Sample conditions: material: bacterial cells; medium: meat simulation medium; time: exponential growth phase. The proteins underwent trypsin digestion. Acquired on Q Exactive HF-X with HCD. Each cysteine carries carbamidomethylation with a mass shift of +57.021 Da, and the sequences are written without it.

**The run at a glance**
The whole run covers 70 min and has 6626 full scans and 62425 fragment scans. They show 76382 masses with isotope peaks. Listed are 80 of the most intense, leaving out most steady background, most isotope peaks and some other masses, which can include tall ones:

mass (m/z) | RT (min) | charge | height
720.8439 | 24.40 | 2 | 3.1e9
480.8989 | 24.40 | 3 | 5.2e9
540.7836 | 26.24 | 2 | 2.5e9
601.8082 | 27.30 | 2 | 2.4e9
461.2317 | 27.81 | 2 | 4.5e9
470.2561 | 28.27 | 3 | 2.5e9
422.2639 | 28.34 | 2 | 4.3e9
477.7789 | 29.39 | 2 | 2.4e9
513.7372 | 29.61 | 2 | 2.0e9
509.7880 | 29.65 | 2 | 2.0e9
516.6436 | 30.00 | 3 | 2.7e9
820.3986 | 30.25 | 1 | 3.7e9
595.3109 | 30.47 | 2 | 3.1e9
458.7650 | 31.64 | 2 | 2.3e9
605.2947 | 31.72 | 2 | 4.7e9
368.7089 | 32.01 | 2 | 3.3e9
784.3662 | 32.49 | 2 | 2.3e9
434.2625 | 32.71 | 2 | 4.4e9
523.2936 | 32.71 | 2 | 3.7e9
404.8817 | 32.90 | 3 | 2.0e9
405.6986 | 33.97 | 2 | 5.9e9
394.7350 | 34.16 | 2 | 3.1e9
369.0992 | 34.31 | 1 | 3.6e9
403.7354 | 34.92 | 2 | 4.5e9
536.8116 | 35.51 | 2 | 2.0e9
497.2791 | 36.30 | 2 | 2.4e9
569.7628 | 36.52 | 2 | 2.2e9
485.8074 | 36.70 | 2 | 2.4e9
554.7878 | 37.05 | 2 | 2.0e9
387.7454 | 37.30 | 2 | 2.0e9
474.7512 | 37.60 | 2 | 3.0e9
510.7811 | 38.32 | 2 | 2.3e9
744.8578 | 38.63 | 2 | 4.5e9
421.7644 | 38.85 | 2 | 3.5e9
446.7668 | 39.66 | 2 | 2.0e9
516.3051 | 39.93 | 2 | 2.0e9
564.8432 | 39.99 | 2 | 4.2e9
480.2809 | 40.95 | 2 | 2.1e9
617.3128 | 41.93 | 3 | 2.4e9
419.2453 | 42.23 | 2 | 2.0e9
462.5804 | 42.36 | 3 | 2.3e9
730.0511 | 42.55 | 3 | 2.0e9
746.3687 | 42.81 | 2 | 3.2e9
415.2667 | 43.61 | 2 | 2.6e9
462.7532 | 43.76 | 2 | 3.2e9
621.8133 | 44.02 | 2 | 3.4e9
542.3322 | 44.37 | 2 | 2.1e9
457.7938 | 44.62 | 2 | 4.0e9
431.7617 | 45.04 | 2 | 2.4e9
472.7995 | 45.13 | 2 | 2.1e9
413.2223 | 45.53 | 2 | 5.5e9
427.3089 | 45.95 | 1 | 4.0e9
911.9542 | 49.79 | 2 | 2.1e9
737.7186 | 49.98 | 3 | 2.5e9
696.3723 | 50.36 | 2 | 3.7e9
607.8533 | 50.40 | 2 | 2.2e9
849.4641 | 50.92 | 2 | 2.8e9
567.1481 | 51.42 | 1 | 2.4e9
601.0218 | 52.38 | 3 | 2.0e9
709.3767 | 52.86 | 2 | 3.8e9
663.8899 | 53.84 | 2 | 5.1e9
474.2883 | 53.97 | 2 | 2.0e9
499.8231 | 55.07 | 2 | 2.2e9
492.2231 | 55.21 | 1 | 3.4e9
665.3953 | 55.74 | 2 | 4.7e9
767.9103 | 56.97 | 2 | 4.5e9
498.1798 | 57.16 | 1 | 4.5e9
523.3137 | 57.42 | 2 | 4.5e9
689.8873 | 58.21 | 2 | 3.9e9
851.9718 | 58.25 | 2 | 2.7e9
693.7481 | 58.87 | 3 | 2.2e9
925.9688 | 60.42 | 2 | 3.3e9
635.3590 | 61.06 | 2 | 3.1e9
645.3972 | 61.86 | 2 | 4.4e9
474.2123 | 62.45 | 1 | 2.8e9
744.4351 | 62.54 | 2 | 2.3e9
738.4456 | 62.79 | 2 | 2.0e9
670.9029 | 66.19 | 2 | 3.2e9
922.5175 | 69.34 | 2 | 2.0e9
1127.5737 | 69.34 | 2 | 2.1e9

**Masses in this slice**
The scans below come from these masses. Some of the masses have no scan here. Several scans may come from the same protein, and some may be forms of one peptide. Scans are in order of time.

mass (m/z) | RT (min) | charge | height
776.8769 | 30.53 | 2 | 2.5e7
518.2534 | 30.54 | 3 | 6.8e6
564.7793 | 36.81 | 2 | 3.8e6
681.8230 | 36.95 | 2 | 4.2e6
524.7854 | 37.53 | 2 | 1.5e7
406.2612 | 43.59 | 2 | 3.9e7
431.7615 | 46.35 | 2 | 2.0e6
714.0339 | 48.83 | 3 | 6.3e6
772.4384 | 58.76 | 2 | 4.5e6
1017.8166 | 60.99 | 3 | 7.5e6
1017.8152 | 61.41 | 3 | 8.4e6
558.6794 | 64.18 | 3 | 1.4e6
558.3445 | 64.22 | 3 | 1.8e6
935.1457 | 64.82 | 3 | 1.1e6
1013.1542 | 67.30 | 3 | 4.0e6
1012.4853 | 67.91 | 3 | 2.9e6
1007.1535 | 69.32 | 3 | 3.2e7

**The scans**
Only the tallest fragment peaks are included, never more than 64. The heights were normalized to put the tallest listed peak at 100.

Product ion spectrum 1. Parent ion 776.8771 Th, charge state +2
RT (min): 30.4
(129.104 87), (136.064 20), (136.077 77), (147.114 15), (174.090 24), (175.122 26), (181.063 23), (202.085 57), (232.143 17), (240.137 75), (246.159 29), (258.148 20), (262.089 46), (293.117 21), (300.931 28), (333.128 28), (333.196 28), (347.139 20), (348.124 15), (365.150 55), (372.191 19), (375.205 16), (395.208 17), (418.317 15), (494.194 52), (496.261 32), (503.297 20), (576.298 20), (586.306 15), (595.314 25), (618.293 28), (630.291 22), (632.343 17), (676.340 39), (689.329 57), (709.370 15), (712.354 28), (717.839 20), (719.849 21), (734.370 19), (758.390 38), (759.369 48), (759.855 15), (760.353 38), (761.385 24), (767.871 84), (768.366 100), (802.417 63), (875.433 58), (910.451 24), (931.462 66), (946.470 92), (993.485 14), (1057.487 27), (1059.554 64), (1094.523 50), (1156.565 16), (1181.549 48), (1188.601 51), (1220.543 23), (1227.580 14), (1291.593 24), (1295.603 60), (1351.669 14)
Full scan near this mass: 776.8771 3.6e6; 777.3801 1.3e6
Fragment annotation: {"147.114": "y1", "503.297": "y4", "632.343": "y5", "761.385": "y6", "875.433": "y7", "946.470": "y8", "1059.554": "y9", "1188.601": "y10", "1351.669": "y11", "676.340": "y11^2", "719.849": "y12^2", "202.085": "b2", "365.150": "b3", "494.194": "b4", "129.104": "y1-H2O", "258.148": "y2-H2O", "372.191": "y6-H2O^2", "347.139": "b3-H2O", "348.124": "b3-NH3", "630.291": "b11-H2O^2", "174.090": "a2", "767.871": "prec-H2O^2", "768.366": "prec-NH3^2", "293.117": "internal YE", "136.077": "immonium Y"}
Leading candidate: NSYELANEEAREK
Assignment confidence: almost certain
Protein: Aldehyde-alcohol dehydrogenase (adhE, A0AAW9JXB7)
Likely co-fragmented peptide: NM(ox)AYM(ox)NSNVTYGR [z=2] - y1 175.122, y2 232.143, b2 262.089, b3 333.128, y3 395.208, y4 496.261, y6 709.370, y8 910.451, y9 1057.487, y11 1291.593

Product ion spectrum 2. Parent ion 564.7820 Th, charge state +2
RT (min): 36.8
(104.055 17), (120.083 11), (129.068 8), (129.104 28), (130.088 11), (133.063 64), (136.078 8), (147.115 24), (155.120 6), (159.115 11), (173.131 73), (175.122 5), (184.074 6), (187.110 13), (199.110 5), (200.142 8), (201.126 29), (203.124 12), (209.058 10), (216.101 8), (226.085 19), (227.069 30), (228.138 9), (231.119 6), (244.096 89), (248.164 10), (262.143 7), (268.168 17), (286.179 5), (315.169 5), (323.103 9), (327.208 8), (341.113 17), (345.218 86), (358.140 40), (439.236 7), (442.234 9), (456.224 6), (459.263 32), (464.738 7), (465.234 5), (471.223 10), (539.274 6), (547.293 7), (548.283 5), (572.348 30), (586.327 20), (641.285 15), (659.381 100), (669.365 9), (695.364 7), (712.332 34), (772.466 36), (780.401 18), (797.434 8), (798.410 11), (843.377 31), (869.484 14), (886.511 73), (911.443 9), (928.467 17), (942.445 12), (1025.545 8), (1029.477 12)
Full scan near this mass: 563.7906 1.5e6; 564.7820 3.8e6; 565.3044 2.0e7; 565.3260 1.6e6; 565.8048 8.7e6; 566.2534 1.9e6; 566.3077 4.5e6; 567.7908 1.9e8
Fragment annotation: {"175.122": "y1", "439.236": "y3", "641.285": "y5", "712.332": "y6", "843.377": "y7", "942.445": "y8", "1029.477": "y9", "187.110": "b2", "286.179": "b3", "268.168": "b3-H2O", "159.115": "a2", "104.055": "immonium M", "136.078": "immonium Y"}
Leading candidate: VSVMASDYTR
Assignment confidence: highly likely
Protein: Aldehyde-alcohol dehydrogenase (adhE, A0AAW9JXB7)

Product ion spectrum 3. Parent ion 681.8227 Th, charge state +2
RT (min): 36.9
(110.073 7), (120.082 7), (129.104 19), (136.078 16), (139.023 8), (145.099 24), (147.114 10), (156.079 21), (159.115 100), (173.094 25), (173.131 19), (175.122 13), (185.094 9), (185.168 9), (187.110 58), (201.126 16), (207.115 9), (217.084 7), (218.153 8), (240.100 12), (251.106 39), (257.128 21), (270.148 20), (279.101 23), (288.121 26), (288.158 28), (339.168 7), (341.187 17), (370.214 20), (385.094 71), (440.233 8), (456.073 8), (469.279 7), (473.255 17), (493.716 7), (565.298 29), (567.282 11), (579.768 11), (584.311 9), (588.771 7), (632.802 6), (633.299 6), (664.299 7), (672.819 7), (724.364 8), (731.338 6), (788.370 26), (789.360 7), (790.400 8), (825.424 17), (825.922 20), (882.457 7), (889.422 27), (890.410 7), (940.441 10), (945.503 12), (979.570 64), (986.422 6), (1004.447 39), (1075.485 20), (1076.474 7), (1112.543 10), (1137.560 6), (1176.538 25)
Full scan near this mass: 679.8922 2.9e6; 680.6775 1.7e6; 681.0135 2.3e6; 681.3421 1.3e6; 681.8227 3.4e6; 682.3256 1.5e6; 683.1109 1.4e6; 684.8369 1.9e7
Fragment annotation: {"156.079": "y1", "257.128": "y2", "370.214": "y3", "469.279": "y4", "584.311": "y5", "788.370": "y7", "889.422": "y8", "1004.447": "y9", "1075.485": "y10", "1176.538": "y11", "588.771": "y11^2", "187.110": "b2", "288.158": "b3", "825.424": "y8-CH4SO", "1112.543": "y11-CH4SO", "579.768": "y11-H2O^2", "270.148": "b3-H2O", "341.187": "b4-H2O", "159.115": "a2", "672.819": "prec-H2O^2", "145.099": "internal TA-CO", "173.094": "internal TA", "173.131": "internal VT-CO", "201.126": "internal VT", "217.084": "internal DT", "288.121": "internal TAD", "110.073": "immonium H"}
Leading candidate: SVTADTGM(ox)DVLTH
Assignment confidence: almost certain
Protein: Aldehyde-alcohol dehydrogenase (adhE, A0AAW9JXB7)

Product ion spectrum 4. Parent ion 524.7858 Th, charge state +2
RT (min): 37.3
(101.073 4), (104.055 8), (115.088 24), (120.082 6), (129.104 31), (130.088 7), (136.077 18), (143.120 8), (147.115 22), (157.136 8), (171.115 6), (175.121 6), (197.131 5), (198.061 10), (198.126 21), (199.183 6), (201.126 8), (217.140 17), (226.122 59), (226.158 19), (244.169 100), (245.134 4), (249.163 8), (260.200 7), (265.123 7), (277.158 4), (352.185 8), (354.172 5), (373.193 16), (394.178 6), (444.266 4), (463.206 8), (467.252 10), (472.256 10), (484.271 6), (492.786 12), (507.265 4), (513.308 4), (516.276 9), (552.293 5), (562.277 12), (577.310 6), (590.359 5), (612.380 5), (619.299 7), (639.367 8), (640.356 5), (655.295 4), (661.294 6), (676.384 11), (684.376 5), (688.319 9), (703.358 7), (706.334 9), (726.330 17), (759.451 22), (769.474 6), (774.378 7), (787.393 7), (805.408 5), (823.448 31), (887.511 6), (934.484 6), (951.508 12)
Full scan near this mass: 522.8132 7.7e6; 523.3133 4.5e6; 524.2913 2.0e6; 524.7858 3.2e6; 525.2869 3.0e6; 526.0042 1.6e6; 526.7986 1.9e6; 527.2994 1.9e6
Fragment annotation: {"147.115": "y1", "244.169": "y2", "577.310": "y5", "676.384": "y6", "823.448": "y7", "951.508": "y8", "226.122": "b2", "373.193": "b3", "619.299": "b5", "706.334": "b6", "805.408": "b7", "129.104": "y1-H2O", "130.088": "y1-NH3", "226.158": "y2-H2O", "513.308": "y5-CH4SO", "612.380": "y6-CH4SO", "759.451": "y7-CH4SO", "887.511": "y8-CH4SO", "934.484": "y8-NH3", "467.252": "y8-H2O^2", "688.319": "b6-H2O", "787.393": "b7-H2O", "198.126": "a2", "492.786": "prec-CH4SO^2", "516.276": "prec-NH3^2", "197.131": "internal VP", "101.073": "immonium Q", "104.055": "immonium M", "120.082": "immonium F"}
Leading candidate: PQFVM(ox)SVPK
Assignment confidence: almost certain
Protein: Aldehyde-alcohol dehydrogenase (adhE, A0AAW9JXB7)

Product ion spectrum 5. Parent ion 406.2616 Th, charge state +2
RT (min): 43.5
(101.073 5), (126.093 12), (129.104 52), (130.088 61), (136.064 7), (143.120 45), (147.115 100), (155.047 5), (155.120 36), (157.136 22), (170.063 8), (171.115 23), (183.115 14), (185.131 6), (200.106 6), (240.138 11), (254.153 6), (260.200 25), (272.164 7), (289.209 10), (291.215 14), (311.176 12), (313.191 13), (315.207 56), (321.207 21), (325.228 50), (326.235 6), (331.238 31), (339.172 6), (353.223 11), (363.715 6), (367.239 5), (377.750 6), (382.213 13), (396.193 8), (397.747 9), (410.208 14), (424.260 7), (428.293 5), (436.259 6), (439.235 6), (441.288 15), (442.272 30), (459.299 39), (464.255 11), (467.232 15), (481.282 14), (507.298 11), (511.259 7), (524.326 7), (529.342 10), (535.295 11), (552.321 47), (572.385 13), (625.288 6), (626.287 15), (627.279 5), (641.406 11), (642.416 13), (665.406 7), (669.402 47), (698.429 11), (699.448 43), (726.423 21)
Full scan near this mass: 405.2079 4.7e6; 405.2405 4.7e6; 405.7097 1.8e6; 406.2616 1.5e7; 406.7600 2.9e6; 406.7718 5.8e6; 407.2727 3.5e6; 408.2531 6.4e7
Fragment annotation: {"147.115": "y1", "260.200": "y2", "331.238": "y3", "459.299": "y4", "572.385": "y5", "641.406": "y6", "321.207": "y6^2", "377.750": "y7^2", "171.115": "b2", "240.138": "b3", "353.223": "b4", "481.282": "b5", "552.321": "b6", "665.406": "b7", "129.104": "y1-H2O", "130.088": "y1-NH3", "441.288": "y4-H2O", "442.272": "y4-NH3", "464.255": "b5-NH3", "535.295": "b6-NH3", "143.120": "a2", "325.228": "a4", "524.326": "a6", "397.747": "prec-NH3^2", "155.120": "internal LS(-h2o)-CO", "157.136": "internal AI-CO", "183.115": "internal LS(-h2o)", "185.131": "internal AI", "200.106": "internal QA", "311.176": "internal S(-h2o)LQ", "313.191": "internal LQA", "382.213": "internal S(-h2o)LQA", "424.260": "internal LS(-h2o)LQ", "101.073": "immonium Q"}
Leading candidate: GLS(-h2o)LQAIK
Assignment confidence: highly likely
Protein: Aldehyde-alcohol dehydrogenase (adhE, A0AAW9JXB7)

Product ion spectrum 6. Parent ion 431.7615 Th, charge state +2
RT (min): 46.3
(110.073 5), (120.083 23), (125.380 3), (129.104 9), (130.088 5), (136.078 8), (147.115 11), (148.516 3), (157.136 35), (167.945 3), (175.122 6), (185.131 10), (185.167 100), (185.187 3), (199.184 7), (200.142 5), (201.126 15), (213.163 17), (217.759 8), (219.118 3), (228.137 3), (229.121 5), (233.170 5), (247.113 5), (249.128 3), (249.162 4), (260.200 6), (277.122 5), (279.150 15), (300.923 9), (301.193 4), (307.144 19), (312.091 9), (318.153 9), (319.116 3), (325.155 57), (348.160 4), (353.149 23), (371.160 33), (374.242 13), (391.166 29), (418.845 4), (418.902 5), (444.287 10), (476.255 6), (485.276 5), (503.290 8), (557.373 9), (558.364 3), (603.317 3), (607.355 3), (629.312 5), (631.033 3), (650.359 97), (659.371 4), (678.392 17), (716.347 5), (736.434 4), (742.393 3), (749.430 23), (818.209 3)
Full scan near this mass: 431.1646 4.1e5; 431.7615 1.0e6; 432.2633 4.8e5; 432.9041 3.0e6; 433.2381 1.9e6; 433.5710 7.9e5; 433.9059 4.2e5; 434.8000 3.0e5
Fragment annotation: {"147.115": "y1", "260.200": "y2", "374.242": "y3", "503.290": "y4", "650.359": "y5", "749.430": "y6", "213.163": "b2", "603.317": "b5", "129.104": "y1-H2O", "130.088": "y1-NH3", "485.276": "y4-H2O", "185.167": "a2", "200.142": "internal NL-CO", "228.137": "internal NL", "249.128": "internal FE-CO", "277.122": "internal FE", "391.166": "internal FEN", "120.083": "immonium F"}
Leading candidate: LVFENLK
Assignment confidence: almost certain
Protein: Aldehyde-alcohol dehydrogenase (adhE, A0AAW9JXB7)

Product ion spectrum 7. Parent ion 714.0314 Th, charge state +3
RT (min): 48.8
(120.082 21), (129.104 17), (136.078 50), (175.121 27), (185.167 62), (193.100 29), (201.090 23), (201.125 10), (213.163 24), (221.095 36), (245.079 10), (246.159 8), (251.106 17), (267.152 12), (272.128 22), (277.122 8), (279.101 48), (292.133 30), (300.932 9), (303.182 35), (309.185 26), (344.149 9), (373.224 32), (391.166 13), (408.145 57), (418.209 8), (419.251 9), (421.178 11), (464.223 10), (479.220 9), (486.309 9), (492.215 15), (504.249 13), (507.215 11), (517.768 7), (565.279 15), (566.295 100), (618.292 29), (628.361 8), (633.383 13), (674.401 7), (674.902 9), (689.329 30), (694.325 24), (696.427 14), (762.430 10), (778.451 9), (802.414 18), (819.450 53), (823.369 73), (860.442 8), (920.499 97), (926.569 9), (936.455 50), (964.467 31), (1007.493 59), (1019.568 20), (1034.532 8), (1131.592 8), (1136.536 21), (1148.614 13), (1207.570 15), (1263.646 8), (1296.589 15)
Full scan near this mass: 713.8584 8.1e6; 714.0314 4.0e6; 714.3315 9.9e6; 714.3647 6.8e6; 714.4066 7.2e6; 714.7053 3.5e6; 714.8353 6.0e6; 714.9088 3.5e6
Fragment annotation: {"175.121": "y1", "246.159": "y2", "504.249": "y4", "618.292": "y5", "689.329": "y6", "802.414": "y7", "1296.589": "y11", "964.467": "y16^2", "213.163": "b2", "185.167": "a2", "391.166": "internal FEN", "120.082": "immonium F", "136.078": "immonium Y"}
Leading candidate: LVFENLKN(deam)SYELANEEAR
Assignment confidence: more likely than not
Protein: Aldehyde-alcohol dehydrogenase (adhE, A0AAW9JXB7), if the peptide is right

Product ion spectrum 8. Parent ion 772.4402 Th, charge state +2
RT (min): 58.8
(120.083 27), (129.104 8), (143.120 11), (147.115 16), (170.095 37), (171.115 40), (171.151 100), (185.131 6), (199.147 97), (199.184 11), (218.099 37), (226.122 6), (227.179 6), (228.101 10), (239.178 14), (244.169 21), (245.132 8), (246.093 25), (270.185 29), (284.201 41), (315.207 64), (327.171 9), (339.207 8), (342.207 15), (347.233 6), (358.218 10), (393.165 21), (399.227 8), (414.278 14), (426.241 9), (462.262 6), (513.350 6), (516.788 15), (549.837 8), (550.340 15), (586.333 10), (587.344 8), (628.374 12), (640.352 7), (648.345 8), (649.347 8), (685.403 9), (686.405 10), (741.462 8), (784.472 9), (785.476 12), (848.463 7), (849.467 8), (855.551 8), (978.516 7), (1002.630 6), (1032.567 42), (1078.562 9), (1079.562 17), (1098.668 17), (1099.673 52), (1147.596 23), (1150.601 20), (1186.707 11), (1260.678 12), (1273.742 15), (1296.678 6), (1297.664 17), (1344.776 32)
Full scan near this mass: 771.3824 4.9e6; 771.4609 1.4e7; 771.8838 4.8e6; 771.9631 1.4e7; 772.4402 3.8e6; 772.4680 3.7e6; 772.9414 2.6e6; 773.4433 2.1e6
Fragment annotation: {"147.115": "y1", "244.169": "y2", "1032.567": "y9", "516.788": "y9^2", "1147.596": "y10", "1260.678": "y11", "171.115": "b2", "284.201": "b3", "129.104": "y1-H2O", "143.120": "a2", "342.207": "internal IID", "120.083": "immonium F"}
Leading candidate: VAIIDPQFVMSVPK
Assignment confidence: highly likely
Protein: Aldehyde-alcohol dehydrogenase (adhE, A0AAW9JXB7)

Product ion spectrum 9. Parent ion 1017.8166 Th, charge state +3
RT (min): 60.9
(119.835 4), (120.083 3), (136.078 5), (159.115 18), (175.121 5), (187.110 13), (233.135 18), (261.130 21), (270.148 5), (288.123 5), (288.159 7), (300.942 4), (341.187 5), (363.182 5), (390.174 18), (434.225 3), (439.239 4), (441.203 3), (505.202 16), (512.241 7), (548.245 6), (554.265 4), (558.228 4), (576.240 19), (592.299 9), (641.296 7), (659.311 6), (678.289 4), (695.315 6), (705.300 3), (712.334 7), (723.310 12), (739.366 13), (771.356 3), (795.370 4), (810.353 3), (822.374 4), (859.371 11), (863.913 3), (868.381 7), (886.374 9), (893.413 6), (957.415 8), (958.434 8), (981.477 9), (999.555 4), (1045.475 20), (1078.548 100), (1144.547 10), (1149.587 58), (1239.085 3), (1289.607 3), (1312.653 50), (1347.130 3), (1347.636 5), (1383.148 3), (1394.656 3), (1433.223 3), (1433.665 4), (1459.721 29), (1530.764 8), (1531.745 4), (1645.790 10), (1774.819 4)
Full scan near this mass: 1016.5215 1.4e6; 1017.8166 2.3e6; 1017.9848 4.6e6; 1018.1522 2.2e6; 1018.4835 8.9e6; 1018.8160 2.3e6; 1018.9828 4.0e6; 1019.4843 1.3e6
Compared with scan 2, this peptide measures about 1922.88 Da heavier. The peaks in common include that scan's y1, y3, y5 and y6.
Fragment annotation: {"175.121": "y1", "439.239": "y3", "554.265": "y4", "641.296": "y5", "712.334": "y6", "859.371": "y7", "958.434": "y8", "1045.475": "y9", "1144.547": "y10", "1394.656": "y12", "1239.085": "y22^2", "1289.607": "y23^2", "1347.130": "y24^2", "187.110": "b2", "288.159": "b3", "695.315": "y6-NH3", "795.370": "y7-CH4SO", "981.477": "y9-CH4SO", "270.148": "b3-H2O", "341.187": "b4-H2O", "863.913": "b17-H2O^2", "159.115": "a2", "288.123": "internal TAD", "136.078": "immonium Y", "1347.636": "y24^2+i"}
Leading candidate: SVTADTGM(ox)DVLTHAIESYVSVM(ox)ASDYTR
Assignment confidence: highly likely
Protein: Aldehyde-alcohol dehydrogenase (adhE, A0AAW9JXB7)
Likely co-fragmented peptide: M(ox)LEDAFYAPLEFGTAGMR [z=2] - b2 261.130, b3 390.174, y4 434.225, b4 505.202, b5 576.240, b6 723.310, y7 739.366, b7 886.374, b8 957.415, y10 1078.548, y11 1149.587, y12 1312.653, y13 1459.721, y14 1530.764, y15 1645.790

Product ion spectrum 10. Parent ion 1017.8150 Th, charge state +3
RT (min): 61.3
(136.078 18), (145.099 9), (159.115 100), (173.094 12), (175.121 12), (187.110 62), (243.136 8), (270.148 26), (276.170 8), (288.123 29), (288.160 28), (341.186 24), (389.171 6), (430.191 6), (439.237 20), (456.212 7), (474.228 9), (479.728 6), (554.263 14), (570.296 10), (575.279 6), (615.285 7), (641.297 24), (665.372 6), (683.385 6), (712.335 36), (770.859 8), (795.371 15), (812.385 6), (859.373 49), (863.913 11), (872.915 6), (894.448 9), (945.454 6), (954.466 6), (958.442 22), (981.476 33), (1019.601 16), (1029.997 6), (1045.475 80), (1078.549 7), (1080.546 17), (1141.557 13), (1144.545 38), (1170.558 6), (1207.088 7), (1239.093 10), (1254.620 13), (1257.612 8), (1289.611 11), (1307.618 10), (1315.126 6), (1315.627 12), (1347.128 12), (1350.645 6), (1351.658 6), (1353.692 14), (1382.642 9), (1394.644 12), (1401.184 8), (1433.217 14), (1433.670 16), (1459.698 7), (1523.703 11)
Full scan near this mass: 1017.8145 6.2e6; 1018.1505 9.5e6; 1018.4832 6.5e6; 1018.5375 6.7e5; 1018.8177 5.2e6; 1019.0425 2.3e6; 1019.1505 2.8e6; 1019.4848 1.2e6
Same precursor as scan 9 and at about the same time. Recurring here: scan 9's y7, y8, y9, y10, y12, y22^2, y23^2 and y24^2.
Fragment annotation: {"175.121": "y1", "276.170": "y2", "439.237": "y3", "554.263": "y4", "641.297": "y5", "712.335": "y6", "859.373": "y7", "430.191": "y7^2", "958.442": "y8", "479.728": "y8^2", "1045.475": "y9", "1144.545": "y10", "1307.618": "y11", "1394.644": "y12", "1523.703": "y13", "1029.997": "y18^2", "1239.093": "y22^2", "1289.611": "y23^2", "1347.128": "y24^2", "1382.642": "y25^2", "187.110": "b2", "288.160": "b3", "474.228": "b5", "575.279": "b6", "872.915": "b17^2", "1170.558": "b22^2", "795.371": "y7-CH4SO", "894.448": "y8-CH4SO", "981.476": "y9-CH4SO", "1080.546": "y10-CH4SO", "1459.698": "y13-CH4SO", "1207.088": "y22-CH4SO^2", "1257.612": "y23-CH4SO^2", "1315.126": "y24-CH4SO^2", "1350.645": "y25-CH4SO^2", "270.148": "b3-H2O", "341.186": "b4-H2O", "456.212": "b5-H2O", "1351.658": "b14-CH4SO", "863.913": "b17-H2O^2", "945.454": "b18-H2O^2", "159.115": "a2", "145.099": "internal TA-CO", "173.094": "internal TA", "243.136": "internal IE", "288.123": "internal TAD", "389.171": "internal TADT", "136.078": "immonium Y", "1315.627": "y24-CH4SO^2+i"}
Leading candidate: SVTADTGM(ox)DVLTHAIESYVSVM(ox)ASDYTR
Assignment confidence: almost certain
Protein: Aldehyde-alcohol dehydrogenase (adhE, A0AAW9JXB7)
Likely co-fragmented peptide: IAAGADAIVLDVTTGDGAFMK [z=2] - b7 570.296, b8 683.385, y12 1254.620, y13 1353.692

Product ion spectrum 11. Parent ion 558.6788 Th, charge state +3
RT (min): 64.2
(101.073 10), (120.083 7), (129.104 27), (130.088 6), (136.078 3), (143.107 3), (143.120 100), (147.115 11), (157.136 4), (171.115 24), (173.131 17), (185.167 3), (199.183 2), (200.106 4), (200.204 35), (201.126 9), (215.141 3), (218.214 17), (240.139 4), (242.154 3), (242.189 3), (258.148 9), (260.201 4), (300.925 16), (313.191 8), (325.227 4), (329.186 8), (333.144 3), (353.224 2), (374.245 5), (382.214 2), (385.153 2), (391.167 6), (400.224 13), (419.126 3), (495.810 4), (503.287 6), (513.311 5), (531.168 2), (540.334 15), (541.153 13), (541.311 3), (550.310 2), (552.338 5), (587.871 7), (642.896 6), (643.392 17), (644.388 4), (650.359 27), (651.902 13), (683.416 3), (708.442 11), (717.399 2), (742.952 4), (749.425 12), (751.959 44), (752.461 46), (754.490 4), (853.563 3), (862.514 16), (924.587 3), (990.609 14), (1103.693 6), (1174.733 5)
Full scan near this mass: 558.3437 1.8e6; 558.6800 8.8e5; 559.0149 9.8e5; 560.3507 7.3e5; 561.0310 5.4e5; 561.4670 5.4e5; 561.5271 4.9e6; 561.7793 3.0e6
Fragment annotation: {"147.115": "y1", "260.201": "y2", "374.245": "y3", "503.287": "y4", "650.359": "y5", "749.425": "y6", "862.514": "y7", "990.609": "y8", "495.810": "y8^2", "1103.693": "y9", "1174.733": "y10", "587.871": "y10^2", "651.902": "y11^2", "708.442": "y12^2", "751.959": "y13^2", "171.115": "b2", "258.148": "b3", "683.416": "b7", "129.104": "y1-H2O", "130.088": "y1-NH3", "242.189": "y2-H2O", "642.896": "y11-H2O^2", "643.392": "y11-NH3^2", "742.952": "y13-H2O^2", "240.139": "b3-H2O", "353.224": "b4-H2O", "143.120": "a2", "552.338": "prec-H2O^3", "173.131": "internal LS-CO", "200.106": "internal QA", "201.126": "internal LS", "242.154": "internal LQ", "313.191": "internal LQA", "329.186": "internal SLQ", "391.167": "internal FEN", "400.224": "internal SLQA", "101.073": "immonium Q", "120.083": "immonium F", "752.461": "y13^2+i"}
Leading candidate: GLSLQAIKLVFENLK at M+1
Assignment confidence: almost certain
Protein: Aldehyde-alcohol dehydrogenase (adhE, A0AAW9JXB7)

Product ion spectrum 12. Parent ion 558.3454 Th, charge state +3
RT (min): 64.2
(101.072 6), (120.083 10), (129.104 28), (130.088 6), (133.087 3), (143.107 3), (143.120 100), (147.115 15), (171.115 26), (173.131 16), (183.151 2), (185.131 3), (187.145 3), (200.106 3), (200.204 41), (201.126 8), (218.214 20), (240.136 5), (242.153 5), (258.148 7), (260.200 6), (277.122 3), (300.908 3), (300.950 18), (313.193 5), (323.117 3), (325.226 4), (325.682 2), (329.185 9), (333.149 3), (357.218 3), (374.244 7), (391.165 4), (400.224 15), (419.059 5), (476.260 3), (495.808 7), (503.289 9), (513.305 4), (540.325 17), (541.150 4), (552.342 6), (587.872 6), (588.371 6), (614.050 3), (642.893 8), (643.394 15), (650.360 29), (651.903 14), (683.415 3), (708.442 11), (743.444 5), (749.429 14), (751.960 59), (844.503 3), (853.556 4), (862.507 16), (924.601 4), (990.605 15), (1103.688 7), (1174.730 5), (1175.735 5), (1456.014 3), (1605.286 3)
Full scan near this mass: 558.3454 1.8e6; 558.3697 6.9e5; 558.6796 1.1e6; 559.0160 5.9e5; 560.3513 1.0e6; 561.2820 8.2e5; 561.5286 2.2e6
Against scan 6, this peptide measures about 810.51 Da heavier. Shared peaks include that scan's y1, y2, y3, y4, y5 and y6.
Fragment annotation: {"147.115": "y1", "260.200": "y2", "374.244": "y3", "503.289": "y4", "650.360": "y5", "325.682": "y5^2", "749.429": "y6", "862.507": "y7", "990.605": "y8", "495.808": "y8^2", "1103.688": "y9", "552.342": "y9^2", "1174.730": "y10", "587.872": "y10^2", "651.903": "y11^2", "708.442": "y12^2", "751.960": "y13^2", "171.115": "b2", "258.148": "b3", "683.415": "b7", "924.601": "b9", "129.104": "y1-H2O", "130.088": "y1-NH3", "357.218": "y3-NH3", "844.503": "y7-H2O", "642.893": "y11-H2O^2", "643.394": "y11-NH3^2", "743.444": "y13-NH3^2", "240.136": "b3-H2O", "143.120": "a2", "173.131": "internal LS-CO", "185.131": "internal AI", "200.106": "internal QA", "201.126": "internal LS", "242.153": "internal LQ", "277.122": "internal FE", "313.193": "internal LQA", "329.185": "internal SLQ", "391.165": "internal FEN", "400.224": "internal SLQA", "101.072": "immonium Q", "120.083": "immonium F", "588.371": "y10^2+i", "1175.735": "y10+i"}
Leading candidate: GLSLQAIKLVFENLK
Assignment confidence: almost certain
Protein: Aldehyde-alcohol dehydrogenase (adhE, A0AAW9JXB7)

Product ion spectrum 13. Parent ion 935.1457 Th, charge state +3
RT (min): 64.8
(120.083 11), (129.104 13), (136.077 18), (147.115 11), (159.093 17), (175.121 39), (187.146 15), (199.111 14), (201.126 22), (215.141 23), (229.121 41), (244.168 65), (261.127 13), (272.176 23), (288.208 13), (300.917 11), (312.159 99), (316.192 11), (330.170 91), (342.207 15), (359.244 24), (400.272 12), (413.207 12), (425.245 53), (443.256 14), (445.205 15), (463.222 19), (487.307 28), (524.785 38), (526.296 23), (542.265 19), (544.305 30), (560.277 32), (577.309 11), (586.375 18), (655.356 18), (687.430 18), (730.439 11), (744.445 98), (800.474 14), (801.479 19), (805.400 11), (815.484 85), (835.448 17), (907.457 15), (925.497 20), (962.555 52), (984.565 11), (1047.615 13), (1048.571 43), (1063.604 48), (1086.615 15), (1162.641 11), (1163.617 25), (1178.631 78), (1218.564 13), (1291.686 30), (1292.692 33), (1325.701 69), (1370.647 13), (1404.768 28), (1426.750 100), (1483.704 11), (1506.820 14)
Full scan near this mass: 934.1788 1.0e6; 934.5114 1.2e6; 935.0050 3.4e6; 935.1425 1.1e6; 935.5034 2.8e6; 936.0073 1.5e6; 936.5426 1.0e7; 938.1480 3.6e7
Fragment annotation: {"147.115": "y1", "244.168": "y2", "577.309": "y5", "1048.571": "y9", "524.785": "y9^2", "261.127": "b2", "560.277": "b5", "907.457": "b8", "129.104": "y1-H2O", "984.565": "y9-CH4SO", "542.265": "b5-H2O", "120.083": "immonium F", "136.077": "immonium Y"}
Leading candidate: YPLADYALTPDVAIIDPQFVM(ox)SVPK with an aluminium ion in place of three protons (+23.958 Da); the site is not settled
Assignment confidence: about even
Protein: Aldehyde-alcohol dehydrogenase (adhE, A0AAW9JXB7), if the peptide is right

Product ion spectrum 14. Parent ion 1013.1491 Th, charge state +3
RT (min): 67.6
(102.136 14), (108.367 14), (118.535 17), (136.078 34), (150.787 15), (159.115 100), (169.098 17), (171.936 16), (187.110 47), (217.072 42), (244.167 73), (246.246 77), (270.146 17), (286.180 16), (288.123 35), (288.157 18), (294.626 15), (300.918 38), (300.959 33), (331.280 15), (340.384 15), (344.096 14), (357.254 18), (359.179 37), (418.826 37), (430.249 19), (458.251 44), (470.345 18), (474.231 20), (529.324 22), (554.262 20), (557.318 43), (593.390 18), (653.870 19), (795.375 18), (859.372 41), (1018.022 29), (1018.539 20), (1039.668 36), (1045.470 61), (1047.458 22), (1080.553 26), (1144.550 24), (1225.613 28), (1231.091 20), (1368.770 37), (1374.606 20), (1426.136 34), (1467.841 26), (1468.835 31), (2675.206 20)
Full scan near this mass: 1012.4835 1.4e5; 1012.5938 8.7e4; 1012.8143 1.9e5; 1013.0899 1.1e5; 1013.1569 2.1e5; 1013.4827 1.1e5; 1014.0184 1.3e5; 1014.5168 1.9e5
Fragment annotation: {"554.262": "y4", "859.372": "y7", "1045.470": "y9", "1144.550": "y10", "1231.091": "y22^2", "187.110": "b2", "288.157": "b3", "474.231": "b5", "795.375": "y7-CH4SO", "169.098": "b2-H2O", "270.146": "b3-H2O", "159.115": "a2", "286.180": "internal VSV", "288.123": "internal TAD", "136.078": "immonium Y"}
Leading candidate: SVTADTGMDVLTHAIESYVSVM(ox)ASDYTR at M+2
Assignment confidence: highly likely
Protein: Aldehyde-alcohol dehydrogenase (adhE, A0AAW9JXB7)

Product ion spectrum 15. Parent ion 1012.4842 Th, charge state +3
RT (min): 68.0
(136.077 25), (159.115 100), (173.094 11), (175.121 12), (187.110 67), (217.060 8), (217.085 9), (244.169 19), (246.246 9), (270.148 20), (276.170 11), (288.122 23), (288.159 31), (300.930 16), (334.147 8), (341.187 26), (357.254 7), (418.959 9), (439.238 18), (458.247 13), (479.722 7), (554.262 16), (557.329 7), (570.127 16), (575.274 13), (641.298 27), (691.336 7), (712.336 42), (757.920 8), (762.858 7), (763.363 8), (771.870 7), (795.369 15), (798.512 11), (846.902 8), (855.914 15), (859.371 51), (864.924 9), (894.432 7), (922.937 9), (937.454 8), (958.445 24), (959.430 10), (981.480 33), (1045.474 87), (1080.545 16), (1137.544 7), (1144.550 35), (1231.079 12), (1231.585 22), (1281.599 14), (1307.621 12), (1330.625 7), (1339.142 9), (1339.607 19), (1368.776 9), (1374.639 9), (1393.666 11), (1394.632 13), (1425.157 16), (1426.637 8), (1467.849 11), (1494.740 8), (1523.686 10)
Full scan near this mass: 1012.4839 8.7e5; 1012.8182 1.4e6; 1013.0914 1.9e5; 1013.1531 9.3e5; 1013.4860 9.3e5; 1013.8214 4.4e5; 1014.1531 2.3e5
Compared with scan 10, the neutral mass is about 15.99 Da lighter. The peaks in common include scan 10's y7, y8, y8^2, y9, y10, y11, y12 and y13. Shifted by that mass, divided by the ion's charge: scan 10's b17^2 to 864.924, y22^2 to 1231.079, y23^2 to 1281.599, y24^2 to 1339.142, y25^2 to 1374.639.
Fragment annotation: {"175.121": "y1", "276.170": "y2", "439.238": "y3", "554.262": "y4", "641.298": "y5", "712.336": "y6", "859.371": "y7", "958.445": "y8", "479.722": "y8^2", "1045.474": "y9", "1144.550": "y10", "1307.621": "y11", "1394.632": "y12", "1523.686": "y13", "922.937": "y16^2", "1231.079": "y22^2", "1281.599": "y23^2", "1339.142": "y24^2", "1374.639": "y25^2", "1425.157": "y26^2", "187.110": "b2", "288.159": "b3", "575.274": "b6", "864.924": "b17^2", "795.369": "y7-CH4SO", "981.480": "y9-CH4SO", "1080.545": "y10-CH4SO", "1330.625": "y24-NH3^2", "270.148": "b3-H2O", "341.187": "b4-H2O", "959.430": "b10-H2O", "691.336": "b14-H2O^2", "1494.740": "b15-H2O", "855.914": "b17-H2O^2", "937.454": "b18-H2O^2", "159.115": "a2", "173.094": "internal TA", "217.085": "internal DT", "288.122": "internal TAD", "334.147": "internal SVM(ox)", "136.077": "immonium Y", "1231.585": "y22^2+i"}
Leading candidate: SVTADTGMDVLTHAIESYVSVM(ox)ASDYTR
Assignment confidence: almost certain
Protein: Aldehyde-alcohol dehydrogenase (adhE, A0AAW9JXB7)

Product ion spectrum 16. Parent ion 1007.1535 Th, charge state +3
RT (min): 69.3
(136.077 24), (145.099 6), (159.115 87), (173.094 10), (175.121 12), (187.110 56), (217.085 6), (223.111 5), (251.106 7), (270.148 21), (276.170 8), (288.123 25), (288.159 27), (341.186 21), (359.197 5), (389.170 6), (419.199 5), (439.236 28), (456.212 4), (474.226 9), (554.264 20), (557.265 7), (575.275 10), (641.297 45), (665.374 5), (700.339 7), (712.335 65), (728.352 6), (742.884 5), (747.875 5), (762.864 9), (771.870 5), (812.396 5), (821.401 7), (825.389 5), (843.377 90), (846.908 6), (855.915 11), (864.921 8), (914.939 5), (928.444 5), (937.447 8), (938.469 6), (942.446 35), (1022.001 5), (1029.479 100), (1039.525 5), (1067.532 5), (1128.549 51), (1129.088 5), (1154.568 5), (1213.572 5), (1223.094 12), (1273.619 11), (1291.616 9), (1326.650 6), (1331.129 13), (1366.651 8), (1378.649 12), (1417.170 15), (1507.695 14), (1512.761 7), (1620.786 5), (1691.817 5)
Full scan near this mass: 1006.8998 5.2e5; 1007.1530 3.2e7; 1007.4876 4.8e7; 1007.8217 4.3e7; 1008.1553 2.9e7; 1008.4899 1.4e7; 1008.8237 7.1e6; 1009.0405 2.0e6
Compared with scan 15, this peptide measures about 15.99 Da lighter. Shared peaks include that scan's b6, b17^2, y1, y2, y3, y4, y5 and y6. Shifted by that mass: that scan's y7 to 843.377, y8 to 942.446, y9 to 1029.479, y10 to 1128.549, y11 to 1291.616.
Fragment annotation: {"175.121": "y1", "276.170": "y2", "439.236": "y3", "554.264": "y4", "641.297": "y5", "712.335": "y6", "843.377": "y7", "942.446": "y8", "1029.479": "y9", "1128.549": "y10", "1291.616": "y11", "1378.649": "y12", "1507.695": "y13", "1620.786": "y14", "1691.817": "y15", "914.939": "y16^2", "1022.001": "y18^2", "1223.094": "y22^2", "1273.619": "y23^2", "1331.129": "y24^2", "1366.651": "y25^2", "1417.170": "y26^2", "187.110": "b2", "288.159": "b3", "359.197": "b4", "474.226": "b5", "575.275": "b6", "700.339": "b14^2", "1512.761": "b15", "821.401": "b16^2", "864.921": "b17^2", "1154.568": "b22^2", "270.148": "b3-H2O", "341.186": "b4-H2O", "456.212": "b5-H2O", "557.265": "b6-H2O", "747.875": "b15-H2O^2", "812.396": "b16-H2O^2", "855.915": "b17-H2O^2", "937.447": "b18-H2O^2", "159.115": "a2", "145.099": "internal TA-CO", "173.094": "internal TA", "217.085": "internal DT", "223.111": "internal SY-CO", "251.106": "internal SY", "288.123": "internal TAD", "389.170": "internal TADT", "136.077": "immonium Y"}
Leading candidate: SVTADTGMDVLTHAIESYVSVMASDYTR
Assignment confidence: almost certain
Protein: Aldehyde-alcohol dehydrogenase (adhE, A0AAW9JXB7)

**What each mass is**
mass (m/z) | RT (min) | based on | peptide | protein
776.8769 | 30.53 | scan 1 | NSYELANEEAREK | adhE
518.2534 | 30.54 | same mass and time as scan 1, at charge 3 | NSYELANEEAREK | adhE
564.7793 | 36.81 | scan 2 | VSVMASDYTR | adhE
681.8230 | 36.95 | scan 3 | SVTADTGM(ox)DVLTH | adhE
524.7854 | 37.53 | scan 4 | PQFVM(ox)SVPK | adhE
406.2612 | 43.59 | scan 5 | GLS(-h2o)LQAIK | adhE
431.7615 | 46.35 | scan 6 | LVFENLK | adhE
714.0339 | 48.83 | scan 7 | LVFENLKN(deam)SYELANEEAR (uncertain) | adhE, if the peptide is right
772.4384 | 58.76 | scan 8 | VAIIDPQFVMSVPK | adhE
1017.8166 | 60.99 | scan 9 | SVTADTGM(ox)DVLTHAIESYVSVM(ox)ASDYTR | adhE
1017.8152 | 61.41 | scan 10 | SVTADTGM(ox)DVLTHAIESYVSVM(ox)ASDYTR | adhE
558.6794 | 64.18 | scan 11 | GLSLQAIKLVFENLK at M+1 | adhE
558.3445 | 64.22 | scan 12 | GLSLQAIKLVFENLK | adhE
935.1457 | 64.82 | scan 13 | YPLADYALTPDVAIIDPQFVM(ox)SVPK with an aluminium ion in place of three protons (+23.958 Da) (unlocalised) (only a guess) | adhE, if the peptide is right
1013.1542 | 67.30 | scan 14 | SVTADTGMDVLTHAIESYVSVM(ox)ASDYTR at M+2 | adhE
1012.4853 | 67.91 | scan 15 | SVTADTGMDVLTHAIESYVSVM(ox)ASDYTR | adhE
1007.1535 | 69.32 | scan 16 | SVTADTGMDVLTHAIESYVSVMASDYTR | adhE

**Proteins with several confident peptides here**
- Scans 1, 2, 3, 4, 5, 6, 8, 9, 10, 11, 12, 14, 15 and 16: 9 peptides of Aldehyde-alcohol dehydrogenase (adhE, A0AAW9JXB7). These scans cover residues 640-709 of its 869 residues. Scans 7 and 13 may belong here too.